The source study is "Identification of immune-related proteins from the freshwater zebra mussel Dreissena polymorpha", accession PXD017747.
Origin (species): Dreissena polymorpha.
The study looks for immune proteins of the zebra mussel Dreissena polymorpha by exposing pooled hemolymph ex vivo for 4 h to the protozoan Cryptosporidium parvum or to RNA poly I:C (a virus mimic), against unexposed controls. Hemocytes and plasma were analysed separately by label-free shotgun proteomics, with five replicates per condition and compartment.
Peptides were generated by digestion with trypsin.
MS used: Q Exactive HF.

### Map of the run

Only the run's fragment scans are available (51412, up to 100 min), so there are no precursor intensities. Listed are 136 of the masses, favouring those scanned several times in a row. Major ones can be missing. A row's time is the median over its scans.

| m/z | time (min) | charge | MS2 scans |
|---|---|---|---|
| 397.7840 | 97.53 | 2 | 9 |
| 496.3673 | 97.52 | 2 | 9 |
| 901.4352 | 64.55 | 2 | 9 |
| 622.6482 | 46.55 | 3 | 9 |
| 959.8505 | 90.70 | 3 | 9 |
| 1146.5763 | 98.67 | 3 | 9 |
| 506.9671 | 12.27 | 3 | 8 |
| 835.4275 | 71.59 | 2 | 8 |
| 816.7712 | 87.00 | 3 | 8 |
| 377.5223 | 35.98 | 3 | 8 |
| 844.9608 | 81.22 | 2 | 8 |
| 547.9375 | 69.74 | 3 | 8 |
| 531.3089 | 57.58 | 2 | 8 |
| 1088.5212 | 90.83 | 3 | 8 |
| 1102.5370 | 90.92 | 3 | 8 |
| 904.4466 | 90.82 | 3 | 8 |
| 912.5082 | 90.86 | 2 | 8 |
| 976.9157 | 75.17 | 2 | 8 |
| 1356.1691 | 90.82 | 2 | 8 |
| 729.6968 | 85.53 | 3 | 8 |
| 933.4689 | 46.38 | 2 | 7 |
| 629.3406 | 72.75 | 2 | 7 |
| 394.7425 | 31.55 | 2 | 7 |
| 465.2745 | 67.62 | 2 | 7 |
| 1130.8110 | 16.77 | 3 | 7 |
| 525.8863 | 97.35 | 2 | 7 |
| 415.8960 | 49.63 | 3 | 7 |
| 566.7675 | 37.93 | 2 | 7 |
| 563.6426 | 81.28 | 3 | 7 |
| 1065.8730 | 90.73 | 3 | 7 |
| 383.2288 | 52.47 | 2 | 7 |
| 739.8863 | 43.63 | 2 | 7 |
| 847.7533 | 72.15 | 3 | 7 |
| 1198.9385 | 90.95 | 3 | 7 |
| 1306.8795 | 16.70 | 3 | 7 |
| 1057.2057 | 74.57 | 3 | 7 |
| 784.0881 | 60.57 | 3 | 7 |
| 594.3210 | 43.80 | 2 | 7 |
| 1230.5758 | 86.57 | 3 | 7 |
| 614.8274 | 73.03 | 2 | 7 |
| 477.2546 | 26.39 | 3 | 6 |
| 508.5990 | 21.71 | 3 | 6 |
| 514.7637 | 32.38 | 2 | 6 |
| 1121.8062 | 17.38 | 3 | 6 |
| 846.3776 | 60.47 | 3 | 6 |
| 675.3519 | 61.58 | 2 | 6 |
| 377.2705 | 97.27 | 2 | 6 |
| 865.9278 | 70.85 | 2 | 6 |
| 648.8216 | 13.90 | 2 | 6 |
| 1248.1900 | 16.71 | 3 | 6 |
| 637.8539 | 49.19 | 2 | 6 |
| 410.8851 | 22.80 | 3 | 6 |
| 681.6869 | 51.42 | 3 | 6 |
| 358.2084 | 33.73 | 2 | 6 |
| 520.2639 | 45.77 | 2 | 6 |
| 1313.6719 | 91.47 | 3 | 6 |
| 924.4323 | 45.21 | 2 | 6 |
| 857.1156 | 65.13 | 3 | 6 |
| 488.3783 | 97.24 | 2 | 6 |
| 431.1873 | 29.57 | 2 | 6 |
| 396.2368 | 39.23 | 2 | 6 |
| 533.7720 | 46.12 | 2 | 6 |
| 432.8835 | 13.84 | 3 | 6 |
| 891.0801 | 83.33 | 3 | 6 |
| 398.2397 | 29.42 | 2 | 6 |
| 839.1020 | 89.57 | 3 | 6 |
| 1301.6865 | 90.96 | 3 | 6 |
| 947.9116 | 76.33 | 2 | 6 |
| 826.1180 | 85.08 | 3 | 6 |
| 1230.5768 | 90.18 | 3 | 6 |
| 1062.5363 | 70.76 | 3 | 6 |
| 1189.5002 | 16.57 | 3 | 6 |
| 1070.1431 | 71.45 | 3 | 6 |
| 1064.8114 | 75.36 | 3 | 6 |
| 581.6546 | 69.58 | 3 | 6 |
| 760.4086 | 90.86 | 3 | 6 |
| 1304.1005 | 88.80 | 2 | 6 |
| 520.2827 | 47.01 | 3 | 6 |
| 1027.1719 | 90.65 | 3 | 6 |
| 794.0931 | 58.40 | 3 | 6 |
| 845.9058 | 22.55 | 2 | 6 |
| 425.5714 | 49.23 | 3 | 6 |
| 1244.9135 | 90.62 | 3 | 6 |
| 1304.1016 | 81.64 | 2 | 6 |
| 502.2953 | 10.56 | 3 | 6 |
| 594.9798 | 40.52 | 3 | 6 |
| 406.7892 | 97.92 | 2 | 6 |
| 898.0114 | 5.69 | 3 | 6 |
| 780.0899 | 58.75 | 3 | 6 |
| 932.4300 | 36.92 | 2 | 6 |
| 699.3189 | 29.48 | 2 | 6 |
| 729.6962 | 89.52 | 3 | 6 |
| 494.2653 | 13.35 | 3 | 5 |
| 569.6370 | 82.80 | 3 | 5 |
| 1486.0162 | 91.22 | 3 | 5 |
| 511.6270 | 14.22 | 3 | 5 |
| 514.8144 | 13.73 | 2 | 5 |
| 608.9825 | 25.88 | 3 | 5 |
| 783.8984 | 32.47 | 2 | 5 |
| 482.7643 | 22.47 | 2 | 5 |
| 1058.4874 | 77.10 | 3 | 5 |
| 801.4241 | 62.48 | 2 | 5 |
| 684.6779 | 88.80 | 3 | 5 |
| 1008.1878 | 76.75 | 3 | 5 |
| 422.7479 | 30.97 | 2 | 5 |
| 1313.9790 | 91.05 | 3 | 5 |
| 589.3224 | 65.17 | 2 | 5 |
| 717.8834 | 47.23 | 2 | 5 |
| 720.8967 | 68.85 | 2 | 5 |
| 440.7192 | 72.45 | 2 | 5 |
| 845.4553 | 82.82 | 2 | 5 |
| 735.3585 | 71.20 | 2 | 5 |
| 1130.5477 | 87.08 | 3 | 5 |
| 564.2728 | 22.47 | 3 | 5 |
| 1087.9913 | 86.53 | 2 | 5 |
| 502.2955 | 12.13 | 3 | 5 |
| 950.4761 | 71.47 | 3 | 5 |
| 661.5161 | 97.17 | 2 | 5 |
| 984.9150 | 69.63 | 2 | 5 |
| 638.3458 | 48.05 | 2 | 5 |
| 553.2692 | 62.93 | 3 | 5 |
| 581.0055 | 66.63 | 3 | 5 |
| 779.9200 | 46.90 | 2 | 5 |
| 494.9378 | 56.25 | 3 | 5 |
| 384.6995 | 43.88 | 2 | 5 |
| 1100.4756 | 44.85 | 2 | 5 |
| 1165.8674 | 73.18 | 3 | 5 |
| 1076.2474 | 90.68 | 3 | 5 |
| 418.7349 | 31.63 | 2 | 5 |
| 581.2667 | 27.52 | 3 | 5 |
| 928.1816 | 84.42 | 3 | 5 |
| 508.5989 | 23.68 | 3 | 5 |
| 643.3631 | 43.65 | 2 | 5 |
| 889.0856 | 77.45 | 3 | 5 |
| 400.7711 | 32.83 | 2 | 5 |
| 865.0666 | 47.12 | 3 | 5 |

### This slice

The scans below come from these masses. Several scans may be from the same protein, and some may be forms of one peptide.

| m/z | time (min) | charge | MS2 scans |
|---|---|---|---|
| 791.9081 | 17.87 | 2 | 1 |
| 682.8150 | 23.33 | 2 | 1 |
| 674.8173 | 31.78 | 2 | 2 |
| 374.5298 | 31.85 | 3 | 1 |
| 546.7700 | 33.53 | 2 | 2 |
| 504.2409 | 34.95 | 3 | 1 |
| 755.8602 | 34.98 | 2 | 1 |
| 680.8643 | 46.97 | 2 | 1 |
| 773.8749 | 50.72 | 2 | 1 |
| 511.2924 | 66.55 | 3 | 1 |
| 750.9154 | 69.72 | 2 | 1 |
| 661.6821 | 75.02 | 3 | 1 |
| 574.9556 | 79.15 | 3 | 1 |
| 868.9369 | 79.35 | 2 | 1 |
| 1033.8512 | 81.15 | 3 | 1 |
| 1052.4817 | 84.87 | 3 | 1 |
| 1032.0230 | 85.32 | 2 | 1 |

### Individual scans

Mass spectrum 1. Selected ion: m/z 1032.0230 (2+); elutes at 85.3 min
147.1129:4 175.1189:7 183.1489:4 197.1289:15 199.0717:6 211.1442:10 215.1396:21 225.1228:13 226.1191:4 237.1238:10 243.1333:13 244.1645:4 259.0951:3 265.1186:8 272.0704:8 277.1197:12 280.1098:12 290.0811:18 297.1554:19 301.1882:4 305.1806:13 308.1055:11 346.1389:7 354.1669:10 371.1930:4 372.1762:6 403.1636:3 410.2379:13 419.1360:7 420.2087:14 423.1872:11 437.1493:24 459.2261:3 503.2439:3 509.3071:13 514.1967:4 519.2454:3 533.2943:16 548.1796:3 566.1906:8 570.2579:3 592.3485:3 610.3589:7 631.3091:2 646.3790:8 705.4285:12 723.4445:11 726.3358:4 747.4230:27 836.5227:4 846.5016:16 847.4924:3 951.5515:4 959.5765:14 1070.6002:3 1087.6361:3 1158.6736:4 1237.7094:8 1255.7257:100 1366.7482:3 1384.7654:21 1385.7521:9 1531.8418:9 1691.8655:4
Peak labels:
y1 +K: 147.1129
y3 +GT: 305.1806
y4 +D: 420.2087
y5 +I: 533.2943
y6 +L: 646.3790
y7 +T: 747.4230
y9 +IV: 959.5765
y10 +Q: 1087.6361
y11 +A: 1158.6736
y12 +P: 1255.7257
y13 +E: 1384.7654
y14 +F: 1531.8418
y15 +C(+57.02): 1691.8655
b2 +EL: 243.1333
b3 +E: 372.1762
y10-NH3: 1070.6002
y12-H2O: 1237.7094
y13-H2O: 1366.7482
b2-H2O: 225.1228
b3-H2O: 354.1669
b4-H2O: 514.1967
a2: 215.1396
internal EC(+57.02)-H2O: 272.0704
internal FE: 277.1197
internal C(+57.02)F-CO: 280.1098
internal EC(+57.02): 290.0811
internal PAQ: 297.1554
internal C(+57.02)F: 308.1055
internal LEC(+57.02): 403.1636
internal PAQI: 410.2379
internal EC(+57.02)F-H2O: 419.1360
internal EC(+57.02)F: 437.1493
internal PAQIV: 509.3071
internal EC(+57.02)FE: 566.1906
internal PAQIVT: 610.3589
Possible sequences:
  ELEC(+57.02)FEPAQIVTLIDGTK (prob. 99%)

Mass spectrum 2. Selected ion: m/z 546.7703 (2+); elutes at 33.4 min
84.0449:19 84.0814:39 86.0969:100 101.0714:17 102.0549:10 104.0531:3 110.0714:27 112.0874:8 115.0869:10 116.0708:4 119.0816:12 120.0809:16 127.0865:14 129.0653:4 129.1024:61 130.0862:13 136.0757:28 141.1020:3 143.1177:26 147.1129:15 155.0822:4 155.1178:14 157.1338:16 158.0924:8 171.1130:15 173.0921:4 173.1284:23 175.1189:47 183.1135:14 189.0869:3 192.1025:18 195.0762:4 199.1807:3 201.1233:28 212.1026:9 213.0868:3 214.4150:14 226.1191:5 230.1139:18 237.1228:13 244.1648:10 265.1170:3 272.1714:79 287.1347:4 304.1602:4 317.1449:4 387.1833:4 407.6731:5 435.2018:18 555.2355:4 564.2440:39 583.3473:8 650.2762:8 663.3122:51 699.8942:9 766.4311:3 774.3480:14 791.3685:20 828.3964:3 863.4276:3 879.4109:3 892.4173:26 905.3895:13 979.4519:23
Peak labels:
y1 +R: 175.1189
y2 +E: 304.1602
y3 +M: 435.2018
y4 +E: 564.2440
y5 +V: 663.3122
y6 +Q: 791.3685
y7 +T: 892.4173
y8 +S: 979.4519
b2 +LS: 201.1233
y1-NH3: 158.0924
y2-NH3: 287.1347
y6-NH3: 774.3480
y6-H2O^2+: 387.1833
b2-H2O: 183.1135
a2: 173.1284
internal ST: 189.0869
internal TQ-H2O: 212.1026
internal TQ: 230.1139
internal STQ: 317.1449
immonium E-H2O: 84.0449
immonium L/I: 86.0969
immonium Q: 101.0714
immonium E: 102.0549
immonium M: 104.0531
immonium R-NH3: 112.0874
Possible sequences:
  LSTQVEMER (prob. 99%)

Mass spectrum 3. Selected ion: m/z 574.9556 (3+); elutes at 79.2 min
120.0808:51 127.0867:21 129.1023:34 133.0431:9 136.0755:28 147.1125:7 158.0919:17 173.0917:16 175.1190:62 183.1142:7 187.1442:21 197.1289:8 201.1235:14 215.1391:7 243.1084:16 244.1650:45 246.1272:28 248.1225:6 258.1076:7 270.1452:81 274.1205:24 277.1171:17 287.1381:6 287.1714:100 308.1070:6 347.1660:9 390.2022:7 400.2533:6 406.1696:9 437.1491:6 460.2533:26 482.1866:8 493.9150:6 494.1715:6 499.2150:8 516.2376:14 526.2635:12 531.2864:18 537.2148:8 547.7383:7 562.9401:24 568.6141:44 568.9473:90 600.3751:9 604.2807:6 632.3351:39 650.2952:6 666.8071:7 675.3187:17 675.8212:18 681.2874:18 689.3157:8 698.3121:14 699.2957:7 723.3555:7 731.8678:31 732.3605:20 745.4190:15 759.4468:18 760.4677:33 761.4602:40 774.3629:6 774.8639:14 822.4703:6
Peak labels:
y1 +R: 175.1190
y3 +GD: 347.1660
y4 +L: 460.2533
y5 +A: 531.2864
y6 +T: 632.3351
y7 +I: 745.4190
b3 +YNQ: 406.1696
b4 +M: 537.2148
b5 +I: 650.2952
y1-NH3: 158.0919
parent-H2O^3+: 568.9473
immonium Y: 136.0755
Possible sequences:
  YNQMIQEAITALGDR (prob. 99%)

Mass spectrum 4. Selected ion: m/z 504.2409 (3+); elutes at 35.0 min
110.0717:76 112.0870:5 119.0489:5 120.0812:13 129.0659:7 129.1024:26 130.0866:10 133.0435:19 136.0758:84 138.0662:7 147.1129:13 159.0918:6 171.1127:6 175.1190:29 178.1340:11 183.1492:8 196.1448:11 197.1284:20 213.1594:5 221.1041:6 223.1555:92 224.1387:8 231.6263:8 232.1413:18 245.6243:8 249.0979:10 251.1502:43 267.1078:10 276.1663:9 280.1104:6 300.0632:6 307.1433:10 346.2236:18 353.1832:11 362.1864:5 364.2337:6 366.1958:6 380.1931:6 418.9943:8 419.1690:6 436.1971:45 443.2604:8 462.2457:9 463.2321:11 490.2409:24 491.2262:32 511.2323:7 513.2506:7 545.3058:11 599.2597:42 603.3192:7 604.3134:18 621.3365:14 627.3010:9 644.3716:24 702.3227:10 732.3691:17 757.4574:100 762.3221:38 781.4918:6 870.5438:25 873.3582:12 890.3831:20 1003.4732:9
Peak labels:
y1 +R: 175.1190
y2 +T: 276.1663
y3 +C(+57.02): 436.1971
y4 +Y: 599.2597
y5 +Y: 762.3221
y6 +Q: 890.3831
y7 +L: 1003.4732
b5: 621.3365
y3-NH3: 419.1690
y6-NH3: 873.3582
b2-H2O: 224.1387
b3-H2O: 353.1832
b4-H2O: 490.2409
b4-NH3: 491.2262
b4-H2O^2+: 245.6243
b5-H2O: 603.3192
b5-NH3: 604.3134
b6-NH3: 732.3691
b6-H2O^2+: 366.1958
internal HL-CO: 223.1555
internal EH-H2O: 249.0979
internal HL: 251.1502
internal EH: 267.1078
internal IEH: 380.1931
immonium H: 110.0717
immonium R-NH3: 112.0870
immonium C(cam): 133.0435
immonium Y: 136.0758
Possible sequences:
  QIEHLQYYC(+57.02)TR (prob. 99%)

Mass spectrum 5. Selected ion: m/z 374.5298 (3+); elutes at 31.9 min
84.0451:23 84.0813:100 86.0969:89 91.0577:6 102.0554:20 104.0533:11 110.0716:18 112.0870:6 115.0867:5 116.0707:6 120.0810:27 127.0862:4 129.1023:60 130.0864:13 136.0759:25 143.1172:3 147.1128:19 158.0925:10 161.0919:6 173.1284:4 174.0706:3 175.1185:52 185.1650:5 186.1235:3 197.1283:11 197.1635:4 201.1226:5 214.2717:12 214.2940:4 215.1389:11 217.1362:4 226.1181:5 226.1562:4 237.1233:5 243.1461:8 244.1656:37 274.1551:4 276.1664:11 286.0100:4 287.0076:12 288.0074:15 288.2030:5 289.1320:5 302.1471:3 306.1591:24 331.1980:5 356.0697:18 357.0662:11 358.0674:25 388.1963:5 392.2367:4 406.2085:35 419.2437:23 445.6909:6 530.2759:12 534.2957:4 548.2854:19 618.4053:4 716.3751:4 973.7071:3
Peak labels:
y1 +R: 175.1185
y2 +M: 306.1591
y3 +L: 419.2437
y4 +E: 548.2854
y6 +PA: 716.3751
b2 +NK: 243.1461
b3 +Y: 406.2085
y1-NH3: 158.0925
y2-NH3: 289.1320
y4-H2O: 530.2759
b2-NH3: 226.1181
b3-H2O: 388.1963
immonium E-H2O: 84.0451
immonium K-NH3: 84.0813
immonium L/I: 86.0969
immonium E: 102.0554
immonium M: 104.0533
immonium R-NH3: 112.0870
immonium Y: 136.0759
Possible sequences:
  NKYPAELMR (prob. 99%)

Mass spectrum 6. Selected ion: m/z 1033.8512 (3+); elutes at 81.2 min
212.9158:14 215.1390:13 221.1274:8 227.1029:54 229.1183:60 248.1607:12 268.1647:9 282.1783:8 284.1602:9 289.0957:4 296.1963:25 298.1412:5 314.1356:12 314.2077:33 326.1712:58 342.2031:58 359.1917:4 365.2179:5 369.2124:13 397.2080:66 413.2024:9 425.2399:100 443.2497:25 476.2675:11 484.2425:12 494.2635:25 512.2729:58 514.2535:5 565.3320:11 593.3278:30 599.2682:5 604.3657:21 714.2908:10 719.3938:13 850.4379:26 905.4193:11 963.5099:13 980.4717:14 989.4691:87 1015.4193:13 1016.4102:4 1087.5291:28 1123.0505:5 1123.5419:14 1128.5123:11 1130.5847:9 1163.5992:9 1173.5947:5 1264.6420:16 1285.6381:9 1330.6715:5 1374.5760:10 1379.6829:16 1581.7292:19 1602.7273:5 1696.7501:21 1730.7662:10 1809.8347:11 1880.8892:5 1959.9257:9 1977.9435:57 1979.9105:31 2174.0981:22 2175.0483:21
Peak labels:
y2 +TK: 248.1607
y4 +VE: 476.2675
y5 +K: 604.3657
y6 +D: 719.3938
y7 +M: 850.4379
y8 +I: 963.5099
y10 +EA: 1163.5992
y11 +T: 1264.6420
y12 +D: 1379.6829
y14 +SD: 1581.7292
y15 +D: 1696.7501
y16 +I: 1809.8347
y16^2+: 905.4193
y17 +A: 1880.8892
y18 +P: 1977.9435
y18^2+: 989.4691
y20^2+ +PV: 1087.5291
y21^2+ +A: 1123.0505
y24^2+ +PEV: 1285.6381
b2 +(+42.01)-SV: 229.1183
b3 +I: 342.2031
b4 +T: 443.2497
y3-H2O: 359.1917
y18-H2O: 1959.9257
y18-H2O^2+: 980.4717
b4-H2O: 425.2399
b5-H2O: 512.2729
a3: 314.2077
internal IT: 215.1390
internal PE: 227.1029
internal VAP: 268.1647
internal SPE: 314.1356
internal PEV: 326.1712
internal APVP: 365.2179
internal PEVA: 397.2080
internal SPEV: 413.2024
internal PAIDS: 484.2425
internal PEVAP: 494.2635
internal PEVAPV: 593.3278
internal PAIDSD: 599.2682
Possible sequences:
  (+42.01)-SVITSPEVAPVPAIDSDDTEAIMDKVETK (prob. 99%)

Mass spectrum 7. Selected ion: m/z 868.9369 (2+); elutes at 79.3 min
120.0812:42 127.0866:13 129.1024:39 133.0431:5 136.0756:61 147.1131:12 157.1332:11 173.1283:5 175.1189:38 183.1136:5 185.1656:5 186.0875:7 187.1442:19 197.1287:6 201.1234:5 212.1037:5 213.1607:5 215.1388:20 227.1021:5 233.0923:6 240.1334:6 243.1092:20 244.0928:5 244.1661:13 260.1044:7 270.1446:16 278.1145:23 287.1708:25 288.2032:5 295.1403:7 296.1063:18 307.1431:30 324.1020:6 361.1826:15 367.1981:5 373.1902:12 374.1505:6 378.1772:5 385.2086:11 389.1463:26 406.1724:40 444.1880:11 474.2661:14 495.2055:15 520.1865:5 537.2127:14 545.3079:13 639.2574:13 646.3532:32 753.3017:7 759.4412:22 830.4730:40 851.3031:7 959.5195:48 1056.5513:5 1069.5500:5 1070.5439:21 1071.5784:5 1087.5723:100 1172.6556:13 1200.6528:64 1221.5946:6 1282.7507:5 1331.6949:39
Peak labels: none made
Possible sequences: no peptide assigned

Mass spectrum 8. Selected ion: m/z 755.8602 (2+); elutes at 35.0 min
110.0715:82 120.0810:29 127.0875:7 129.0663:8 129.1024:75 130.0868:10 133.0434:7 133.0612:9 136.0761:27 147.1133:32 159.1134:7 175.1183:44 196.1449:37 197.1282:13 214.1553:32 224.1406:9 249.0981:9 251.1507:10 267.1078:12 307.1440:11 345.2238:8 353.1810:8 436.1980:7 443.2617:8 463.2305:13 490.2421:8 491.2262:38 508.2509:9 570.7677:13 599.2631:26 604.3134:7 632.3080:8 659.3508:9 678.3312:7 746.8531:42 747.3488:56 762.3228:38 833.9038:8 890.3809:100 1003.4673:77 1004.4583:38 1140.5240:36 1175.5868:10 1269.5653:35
Same neutral mass as scan 4, at another charge and at about the same time. Recurring here: scan 4's y1, y3, y4, y5, y6 and y7.
Peak labels:
y1 +R: 175.1183
y3 +C(+57.02)T: 436.1980
y4 +Y: 599.2631
y5 +Y: 762.3228
y6 +Q: 890.3809
y7 +L: 1003.4673
y8 +H: 1140.5240
y8^2+: 570.7677
y9 +E: 1269.5653
b4: 508.2509
b2-H2O: 224.1406
b3-H2O: 353.1810
b4-H2O: 490.2421
b4-NH3: 491.2262
b5-NH3: 604.3134
a2: 214.1553
parent-H2O^2+: 746.8531
parent-NH3^2+: 747.3488
internal EH-H2O: 249.0981
internal HL: 251.1507
internal EH: 267.1078
immonium H: 110.0715
immonium C(cam): 133.0434
immonium Y: 136.0761
Possible sequences:
  QIEHLQYYC(+57.02)TR (prob. 99%)

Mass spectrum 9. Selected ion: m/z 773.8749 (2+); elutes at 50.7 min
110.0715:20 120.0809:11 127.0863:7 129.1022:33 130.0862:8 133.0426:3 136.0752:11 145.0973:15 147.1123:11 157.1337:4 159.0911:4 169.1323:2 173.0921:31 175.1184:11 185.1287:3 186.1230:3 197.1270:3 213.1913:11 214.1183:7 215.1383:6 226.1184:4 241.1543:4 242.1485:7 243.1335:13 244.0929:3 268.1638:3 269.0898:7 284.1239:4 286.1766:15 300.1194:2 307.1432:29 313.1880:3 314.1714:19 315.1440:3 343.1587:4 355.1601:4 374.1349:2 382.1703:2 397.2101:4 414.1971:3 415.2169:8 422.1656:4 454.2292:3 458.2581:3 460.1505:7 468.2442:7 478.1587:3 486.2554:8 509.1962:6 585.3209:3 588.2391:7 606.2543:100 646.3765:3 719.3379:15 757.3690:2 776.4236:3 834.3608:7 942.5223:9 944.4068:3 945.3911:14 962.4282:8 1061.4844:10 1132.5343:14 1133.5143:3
Peak labels:
y1 +K: 147.1123
y2 +C(+57.02): 307.1432
y3 +D: 422.1656
y4 +S: 509.1962
y5 +P: 606.2543
y6 +I: 719.3379
y7 +D: 834.3608
y8 +Q: 962.4282
y9 +V: 1061.4844
y10 +A: 1132.5343
b2 +TA: 173.0921
b3 +L: 286.1766
b4 +E: 415.2169
b5 +A: 486.2554
b6 +V: 585.3209
y1-H2O: 129.1022
y1-NH3: 130.0862
y5-H2O: 588.2391
y8-H2O: 944.4068
y8-NH3: 945.3911
b3-H2O: 268.1638
b4-H2O: 397.2101
b5-H2O: 468.2442
a2: 145.0973
a5: 458.2581
internal AL-CO: 157.1337
internal AL: 185.1287
internal LE-CO: 215.1383
internal LE: 243.1335
internal QD: 244.0929
internal PSD: 300.1194
internal ALE: 314.1714
internal VQD: 343.1587
internal AVQD: 414.1971
internal QDIP: 454.2292
internal PSDC(+57.02): 460.1505
immonium C(cam): 133.0426
Possible sequences:
  TALEAVQDIPSDC(+57.02)K (prob. 99%)

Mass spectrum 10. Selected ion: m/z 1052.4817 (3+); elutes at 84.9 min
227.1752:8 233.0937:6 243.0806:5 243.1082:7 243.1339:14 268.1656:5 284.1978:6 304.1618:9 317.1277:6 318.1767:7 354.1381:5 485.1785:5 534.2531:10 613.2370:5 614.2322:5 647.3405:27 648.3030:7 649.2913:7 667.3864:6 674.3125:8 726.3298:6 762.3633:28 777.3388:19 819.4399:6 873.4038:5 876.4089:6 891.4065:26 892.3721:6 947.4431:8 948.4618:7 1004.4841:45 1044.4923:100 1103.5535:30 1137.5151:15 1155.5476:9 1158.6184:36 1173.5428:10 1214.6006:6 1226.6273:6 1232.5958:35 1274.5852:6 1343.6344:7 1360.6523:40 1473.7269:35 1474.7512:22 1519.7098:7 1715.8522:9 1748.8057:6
Peak labels:
y2 +ER: 304.1618
y4 +TE: 534.2531
y5 +N: 648.3030
y6 +E: 777.3388
y7 +V: 876.4089
y8 +A: 947.4431
y9 +P: 1044.4923
y10 +E: 1173.5428
y11 +T: 1274.5852
b3 +QGM: 317.1277
b10: 1137.5151
b8-NH3: 892.3721
b11-H2O: 1232.5958
internal PAV: 268.1656
internal PSNFVE: 674.3125
Possible sequences:
  QGMFPSNFVEIIEEGDSTEPAVENTEER picked at isotope +1 (prob. 90%)

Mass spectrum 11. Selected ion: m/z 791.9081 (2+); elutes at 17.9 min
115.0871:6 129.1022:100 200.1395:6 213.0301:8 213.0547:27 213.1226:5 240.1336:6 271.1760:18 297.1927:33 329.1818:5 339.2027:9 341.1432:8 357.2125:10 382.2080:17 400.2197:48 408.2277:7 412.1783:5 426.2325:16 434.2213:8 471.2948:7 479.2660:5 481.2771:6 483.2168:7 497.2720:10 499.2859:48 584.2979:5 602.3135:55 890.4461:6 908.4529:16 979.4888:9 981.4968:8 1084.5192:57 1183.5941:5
Peak labels:
y4: 434.2213
y6 +PA: 602.3135
y11: 1084.5192
y12 +V: 1183.5941
b3 +AAK: 271.1760
b4 +E: 400.2197
b5 +V: 499.2859
b10: 981.4968
y6-H2O: 584.2979
b4-H2O: 382.2080
b5-H2O: 481.2771
a2: 115.0871
a5: 471.2948
internal AK: 200.1395
internal AAP: 240.1336
internal PAK: 297.1927
internal AKE: 329.1818
internal KEV-H2O: 339.2027
internal PEN: 341.1432
internal KEV: 357.2125
internal PENA: 412.1783
internal PAKE: 426.2325
internal PENAA: 483.2168
internal PAKEA: 497.2720
Possible sequences:
  AAKEVPENAAPAKEAS (prob. 90%)

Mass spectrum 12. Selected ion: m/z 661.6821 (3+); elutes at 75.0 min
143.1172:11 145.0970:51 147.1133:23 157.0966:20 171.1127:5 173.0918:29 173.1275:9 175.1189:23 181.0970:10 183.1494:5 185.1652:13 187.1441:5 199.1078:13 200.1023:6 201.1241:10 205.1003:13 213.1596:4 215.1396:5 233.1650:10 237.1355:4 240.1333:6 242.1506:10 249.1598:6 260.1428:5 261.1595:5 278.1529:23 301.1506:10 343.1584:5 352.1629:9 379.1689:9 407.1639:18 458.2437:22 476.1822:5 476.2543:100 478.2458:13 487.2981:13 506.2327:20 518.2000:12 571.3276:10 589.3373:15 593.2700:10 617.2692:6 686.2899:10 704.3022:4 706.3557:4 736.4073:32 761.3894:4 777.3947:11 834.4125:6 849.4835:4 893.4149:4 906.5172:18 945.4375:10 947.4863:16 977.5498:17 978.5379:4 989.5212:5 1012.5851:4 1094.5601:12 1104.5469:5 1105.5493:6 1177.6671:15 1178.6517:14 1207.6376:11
Peak labels:
y1 +K: 147.1133
y2 +M: 278.1529
y4 +PT: 476.2543
y5 +L: 589.3373
y6 +F: 736.4073
y7 +I: 849.4835
y8 +G: 906.5172
y9 +A: 977.5498
y11 +SI: 1177.6671
b2 +TA: 173.0918
b3 +Q: 301.1506
b9: 893.4149
y2-H2O: 260.1428
y3-H2O^2+: 181.0970
y4-H2O: 458.2437
y5-H2O: 571.3276
a2: 145.0970
internal GI-CO: 143.1172
internal GI: 171.1127
internal SI-CO: 173.1275
internal PT: 199.1078
internal AQ: 200.1023
internal SI: 201.1241
internal IF-CO: 233.1650
internal HV: 237.1355
internal IAG: 242.1506
internal IF: 261.1595
internal DHV: 352.1629
internal PGDHV: 506.2327
internal PGDHVS: 593.2700
Possible sequences:
  TAQPGDHVSIAGIFLPTMK (prob. 99%)

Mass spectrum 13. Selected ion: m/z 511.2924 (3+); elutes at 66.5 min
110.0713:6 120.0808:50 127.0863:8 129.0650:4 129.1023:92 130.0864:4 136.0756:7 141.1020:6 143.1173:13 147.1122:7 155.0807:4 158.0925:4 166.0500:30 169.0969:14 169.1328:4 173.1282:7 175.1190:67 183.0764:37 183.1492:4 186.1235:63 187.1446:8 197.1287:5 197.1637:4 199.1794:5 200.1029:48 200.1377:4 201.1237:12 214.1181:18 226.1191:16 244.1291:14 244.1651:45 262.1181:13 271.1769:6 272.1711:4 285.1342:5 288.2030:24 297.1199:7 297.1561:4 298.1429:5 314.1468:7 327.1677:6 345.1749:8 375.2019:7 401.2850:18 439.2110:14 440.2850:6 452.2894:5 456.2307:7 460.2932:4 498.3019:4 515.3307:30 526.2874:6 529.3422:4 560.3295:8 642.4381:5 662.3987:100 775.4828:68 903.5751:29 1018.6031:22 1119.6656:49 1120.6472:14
Peak labels:
y1 +R: 175.1190
y2 +I: 288.2030
y3 +I: 401.2850
y4 +N: 515.3307
y5 +F: 662.3987
y6 +I: 775.4828
y7 +K: 903.5751
y7^2+: 452.2894
y8 +D: 1018.6031
y9^2+ +T: 560.3295
b2 +AQ: 200.1029
b3 +N: 314.1468
y1-NH3: 158.0925
y2-NH3: 271.1769
y4-NH3: 498.3019
b2-NH3: 183.0764
b3-NH3: 297.1199
internal VT-CO: 173.1282
internal NV-CO: 186.1235
internal VT: 201.1237
internal NV: 214.1181
internal DK: 244.1291
internal FN: 262.1181
internal TDK-H2O: 327.1677
internal TDK: 345.1749
internal IFN: 375.2019
immonium F: 120.0808
Possible sequences:
  AQNVTDKIFNIIR (prob. 99%)

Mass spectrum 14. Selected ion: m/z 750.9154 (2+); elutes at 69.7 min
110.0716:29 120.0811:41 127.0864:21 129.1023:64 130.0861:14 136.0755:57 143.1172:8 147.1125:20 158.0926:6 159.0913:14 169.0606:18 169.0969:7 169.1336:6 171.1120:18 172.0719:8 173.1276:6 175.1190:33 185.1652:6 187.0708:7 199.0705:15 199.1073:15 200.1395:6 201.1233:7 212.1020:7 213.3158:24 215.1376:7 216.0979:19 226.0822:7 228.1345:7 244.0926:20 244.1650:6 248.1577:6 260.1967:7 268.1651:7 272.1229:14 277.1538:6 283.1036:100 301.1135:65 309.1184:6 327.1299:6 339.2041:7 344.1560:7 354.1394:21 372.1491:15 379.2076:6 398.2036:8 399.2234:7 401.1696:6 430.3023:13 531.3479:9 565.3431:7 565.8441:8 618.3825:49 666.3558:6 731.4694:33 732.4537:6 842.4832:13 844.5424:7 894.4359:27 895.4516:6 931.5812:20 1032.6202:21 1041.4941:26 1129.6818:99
Peak labels:
y1 +K: 147.1125
y2 +L: 260.1967
y4 +GL: 430.3023
y5 +T: 531.3479
y6 +S: 618.3825
y7 +I: 731.4694
y8 +L: 844.5424
y9 +S: 931.5812
y10 +T: 1032.6202
y11 +P: 1129.6818
y11^2+: 565.3431
b2 +EG: 187.0708
b3 +N: 301.1135
b4 +A: 372.1491
y1-H2O: 129.1023
y1-NH3: 130.0861
b2-H2O: 169.0606
b3-H2O: 283.1036
b4-H2O: 354.1394
a4: 344.1560
internal GL-CO: 143.1172
internal AP: 169.0969
internal GL: 171.1120
internal GN: 172.0719
internal SL-CO: 173.1276
internal PT: 199.1073
internal SL: 201.1233
internal PTSL: 399.2234
y11^2+ M+1: 565.8441
Possible sequences:
  EGNAPTSLISTGLLK (prob. 99%)

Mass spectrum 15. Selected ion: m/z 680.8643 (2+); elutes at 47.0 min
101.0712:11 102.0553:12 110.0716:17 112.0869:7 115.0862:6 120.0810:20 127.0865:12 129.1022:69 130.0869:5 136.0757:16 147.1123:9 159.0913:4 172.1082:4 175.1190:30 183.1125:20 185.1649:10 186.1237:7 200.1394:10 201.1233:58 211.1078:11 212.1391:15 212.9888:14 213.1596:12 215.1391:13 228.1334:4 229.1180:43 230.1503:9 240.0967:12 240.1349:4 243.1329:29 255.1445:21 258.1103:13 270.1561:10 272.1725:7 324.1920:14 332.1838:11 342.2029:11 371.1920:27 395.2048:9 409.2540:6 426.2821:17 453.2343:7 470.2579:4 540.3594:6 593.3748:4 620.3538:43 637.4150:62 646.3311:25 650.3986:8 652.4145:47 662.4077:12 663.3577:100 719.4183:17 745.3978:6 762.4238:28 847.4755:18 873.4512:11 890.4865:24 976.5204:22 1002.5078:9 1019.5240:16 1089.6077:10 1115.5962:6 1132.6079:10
Peak labels:
y1 +R: 175.1190
y3 +GY: 395.2048
y5 +PK(+43.01): 663.3577
y5^2+: 332.1838
y6 +V: 762.4238
y7 +Q: 890.4865
y8 +E: 1019.5240
y9 +L: 1132.6079
b2 +EV: 229.1180
b3 +L: 342.2029
y5-NH3: 646.3311
y6-NH3: 745.3978
y7-NH3: 873.4512
y8-NH3: 1002.5078
y9-NH3: 1115.5962
b2-H2O: 211.1078
b3-H2O: 324.1920
b4-H2O: 453.2343
a1: 102.0553
a2: 201.1233
internal VL-CO: 185.1649
internal QV-CO: 200.1394
internal VL: 213.1596
internal LE-CO: 215.1391
internal QV: 228.1334
internal EQ-H2O: 240.0967
internal LE: 243.1329
internal EQ: 258.1103
internal LEQ: 371.1920
internal VLEQ: 470.2579
immonium Q: 101.0712
immonium R-NH3: 112.0869
immonium Y: 136.0757
Possible sequences:
  EVLEQVPK(+43.01)GYR (prob. 90%)

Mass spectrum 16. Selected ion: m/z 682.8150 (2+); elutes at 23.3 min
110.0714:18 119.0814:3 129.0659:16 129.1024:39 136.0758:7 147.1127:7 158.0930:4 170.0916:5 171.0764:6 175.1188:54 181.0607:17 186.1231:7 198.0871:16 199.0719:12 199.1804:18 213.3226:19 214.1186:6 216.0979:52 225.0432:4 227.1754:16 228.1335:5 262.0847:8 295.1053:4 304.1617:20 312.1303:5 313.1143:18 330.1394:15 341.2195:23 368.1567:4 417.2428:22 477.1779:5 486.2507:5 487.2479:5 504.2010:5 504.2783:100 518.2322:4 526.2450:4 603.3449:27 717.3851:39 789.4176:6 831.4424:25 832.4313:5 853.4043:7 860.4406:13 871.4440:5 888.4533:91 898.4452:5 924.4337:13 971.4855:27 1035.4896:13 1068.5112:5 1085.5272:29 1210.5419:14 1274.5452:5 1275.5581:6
Peak labels:
y1 +R: 175.1188
y2 +E: 304.1617
y3 +L: 417.2428
y4 +S: 504.2783
y5 +V: 603.3449
y6 +N: 717.3851
y8 +GN: 888.4533
y9 +M(+15.99): 1035.4896
b2 +TN: 216.0979
b3 +N: 330.1394
b4 +M(+15.99): 477.1779
y1-NH3: 158.0930
y4-NH3: 487.2479
y9-CH4SO: 971.4855
y10-CH4SO: 1085.5272
b2-H2O: 198.0871
b2-NH3: 199.0719
b3-H2O: 312.1303
b3-NH3: 313.1143
internal NV-CO: 186.1231
internal NV: 214.1186
internal NM(+15.99): 262.0847
Possible sequences:
  TNNM(+15.99)GNNVSLER (prob. 99%)

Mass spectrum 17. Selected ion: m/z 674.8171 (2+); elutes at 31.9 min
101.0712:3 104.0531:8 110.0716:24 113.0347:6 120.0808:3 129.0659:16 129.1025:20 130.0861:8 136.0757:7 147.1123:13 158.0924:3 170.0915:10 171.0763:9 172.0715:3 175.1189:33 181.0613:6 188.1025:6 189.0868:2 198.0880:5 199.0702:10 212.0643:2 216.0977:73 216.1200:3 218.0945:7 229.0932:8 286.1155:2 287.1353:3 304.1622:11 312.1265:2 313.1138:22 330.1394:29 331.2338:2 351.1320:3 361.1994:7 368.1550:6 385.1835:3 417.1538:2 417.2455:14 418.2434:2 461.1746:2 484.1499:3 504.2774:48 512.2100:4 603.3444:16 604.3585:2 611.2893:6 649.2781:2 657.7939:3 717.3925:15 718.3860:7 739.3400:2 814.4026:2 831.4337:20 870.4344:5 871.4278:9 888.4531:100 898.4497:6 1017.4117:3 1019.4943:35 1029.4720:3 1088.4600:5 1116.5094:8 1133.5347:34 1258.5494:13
Against scan 16, the neutral mass is about 16.00 Da lighter. Recurring here: scan 16's b3, y1, y2, y3, y4, y5, y6 and y8. Moved by the same mass: scan 16's y9 to 1019.4943.
Peak labels:
y1 +R: 175.1189
y2 +E: 304.1622
y3 +L: 417.2455
y4 +S: 504.2774
y5 +V: 603.3444
y6 +N: 717.3925
y7 +N: 831.4337
y8 +G: 888.4531
y9 +M: 1019.4943
y10 +N: 1133.5347
b2 +TN: 216.0977
b3 +N: 330.1394
y1-NH3: 158.0924
y2-NH3: 287.1353
y7-NH3: 814.4026
y8-H2O: 870.4344
y8-NH3: 871.4278
y10-NH3: 1116.5094
b2-H2O: 198.0880
b2-NH3: 199.0702
b3-H2O: 312.1265
b3-NH3: 313.1138
a2: 188.1025
internal GN: 172.0715
internal NN: 229.0932
internal GNN: 286.1155
internal GNNV: 385.1835
internal NNMG: 417.1538
immonium M: 104.0531
Possible sequences:
  TNNMGNNVSLER (prob. 99%)

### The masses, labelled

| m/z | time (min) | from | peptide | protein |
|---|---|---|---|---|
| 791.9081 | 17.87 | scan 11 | AAKEVPENAAPAKEAS | H15 domain-containing protein (A0A9D4S571) |
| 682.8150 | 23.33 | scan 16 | TNNM(+15.99)GNNVSLER | Large ribosomal subunit protein eL22 (A0A9D4K0B8) |
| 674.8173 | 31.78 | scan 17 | TNNMGNNVSLER | Large ribosomal subunit protein eL22 (A0A9D4K0B8) |
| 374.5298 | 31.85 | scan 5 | NKYPAELMR | MCM7 |
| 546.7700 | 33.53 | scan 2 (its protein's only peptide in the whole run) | LSTQVEMER | SH3 domain-containing protein (A0A9D4CMT1) (rests on one peptide) |
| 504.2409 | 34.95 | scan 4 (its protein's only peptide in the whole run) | QIEHLQYYC(+57.02)TR | Uncharacterized protein (A0A9D4H3B7) (rests on one peptide) |
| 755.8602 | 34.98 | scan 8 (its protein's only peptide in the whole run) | QIEHLQYYC(+57.02)TR | Uncharacterized protein (A0A9D4H3B7) (rests on one peptide) |
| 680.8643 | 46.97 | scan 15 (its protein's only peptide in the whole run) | EVLEQVPK(+43.01)GYR | Serine-threonine/tyrosine-protein kinase catalytic domain-containing protein (A0A9D3YC84) (rests on one peptide) |
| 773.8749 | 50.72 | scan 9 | TALEAVQDIPSDC(+57.02)K | Uncharacterized protein (A0A9D4DCV2) |
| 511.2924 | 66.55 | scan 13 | AQNVTDKIFNIIR | MCM7 |
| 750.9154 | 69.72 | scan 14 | EGNAPTSLISTGLLK | GTPase-activating Rap/Ran-GAP domain-like protein 3 (A0A9D4JEC3) |
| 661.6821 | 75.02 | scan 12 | TAQPGDHVSIAGIFLPTMK | MCM7 |
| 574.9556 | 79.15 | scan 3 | YNQMIQEAITALGDR | H15 domain-containing protein (A0A9D4S571) |
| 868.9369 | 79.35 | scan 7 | not assigned | - |
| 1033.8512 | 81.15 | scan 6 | (+42.01)-SVITSPEVAPVPAIDSDDTEAIMDKVETK | H15 domain-containing protein (A0A9D4S571) |
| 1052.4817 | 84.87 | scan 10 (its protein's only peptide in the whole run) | QGMFPSNFVEIIEEGDSTEPAVENTEER picked at isotope +1 | SH3 domain-containing protein (A0A9D4CMT1) (rests on one peptide) |
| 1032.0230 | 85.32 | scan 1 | ELEC(+57.02)FEPAQIVTLIDGTK | GTPase-activating Rap/Ran-GAP domain-like protein 3 (A0A9D4JEC3) |

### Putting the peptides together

- Scans 1 and 14: 2 peptides of GTPase-activating Rap/Ran-GAP domain-like protein 3 (DPMN_137012, A0A9D4JEC3). These scans cover residues 486-500 and 668-685 of its 858 residues.
- Scans 2 and 10: 2 peptides of SH3 domain-containing protein (DPMN_053807, A0A9D4CMT1). These scans cover residues 130-157 and 517-525 of its 535 residues.
- Scans 3, 6 and 11: 3 peptides of H15 domain-containing protein (DPMN_015106, A0A9D4S571). These scans cover residues 2-30, 72-86 and 276-291 of its 291 residues.
- Scans 5, 12 and 13: 3 peptides of DNA replication licensing factor MCM7 (MCM7, A0A9D4FU75). These scans cover residues 126-134, 266-284 and 655-667 of its 722 residues.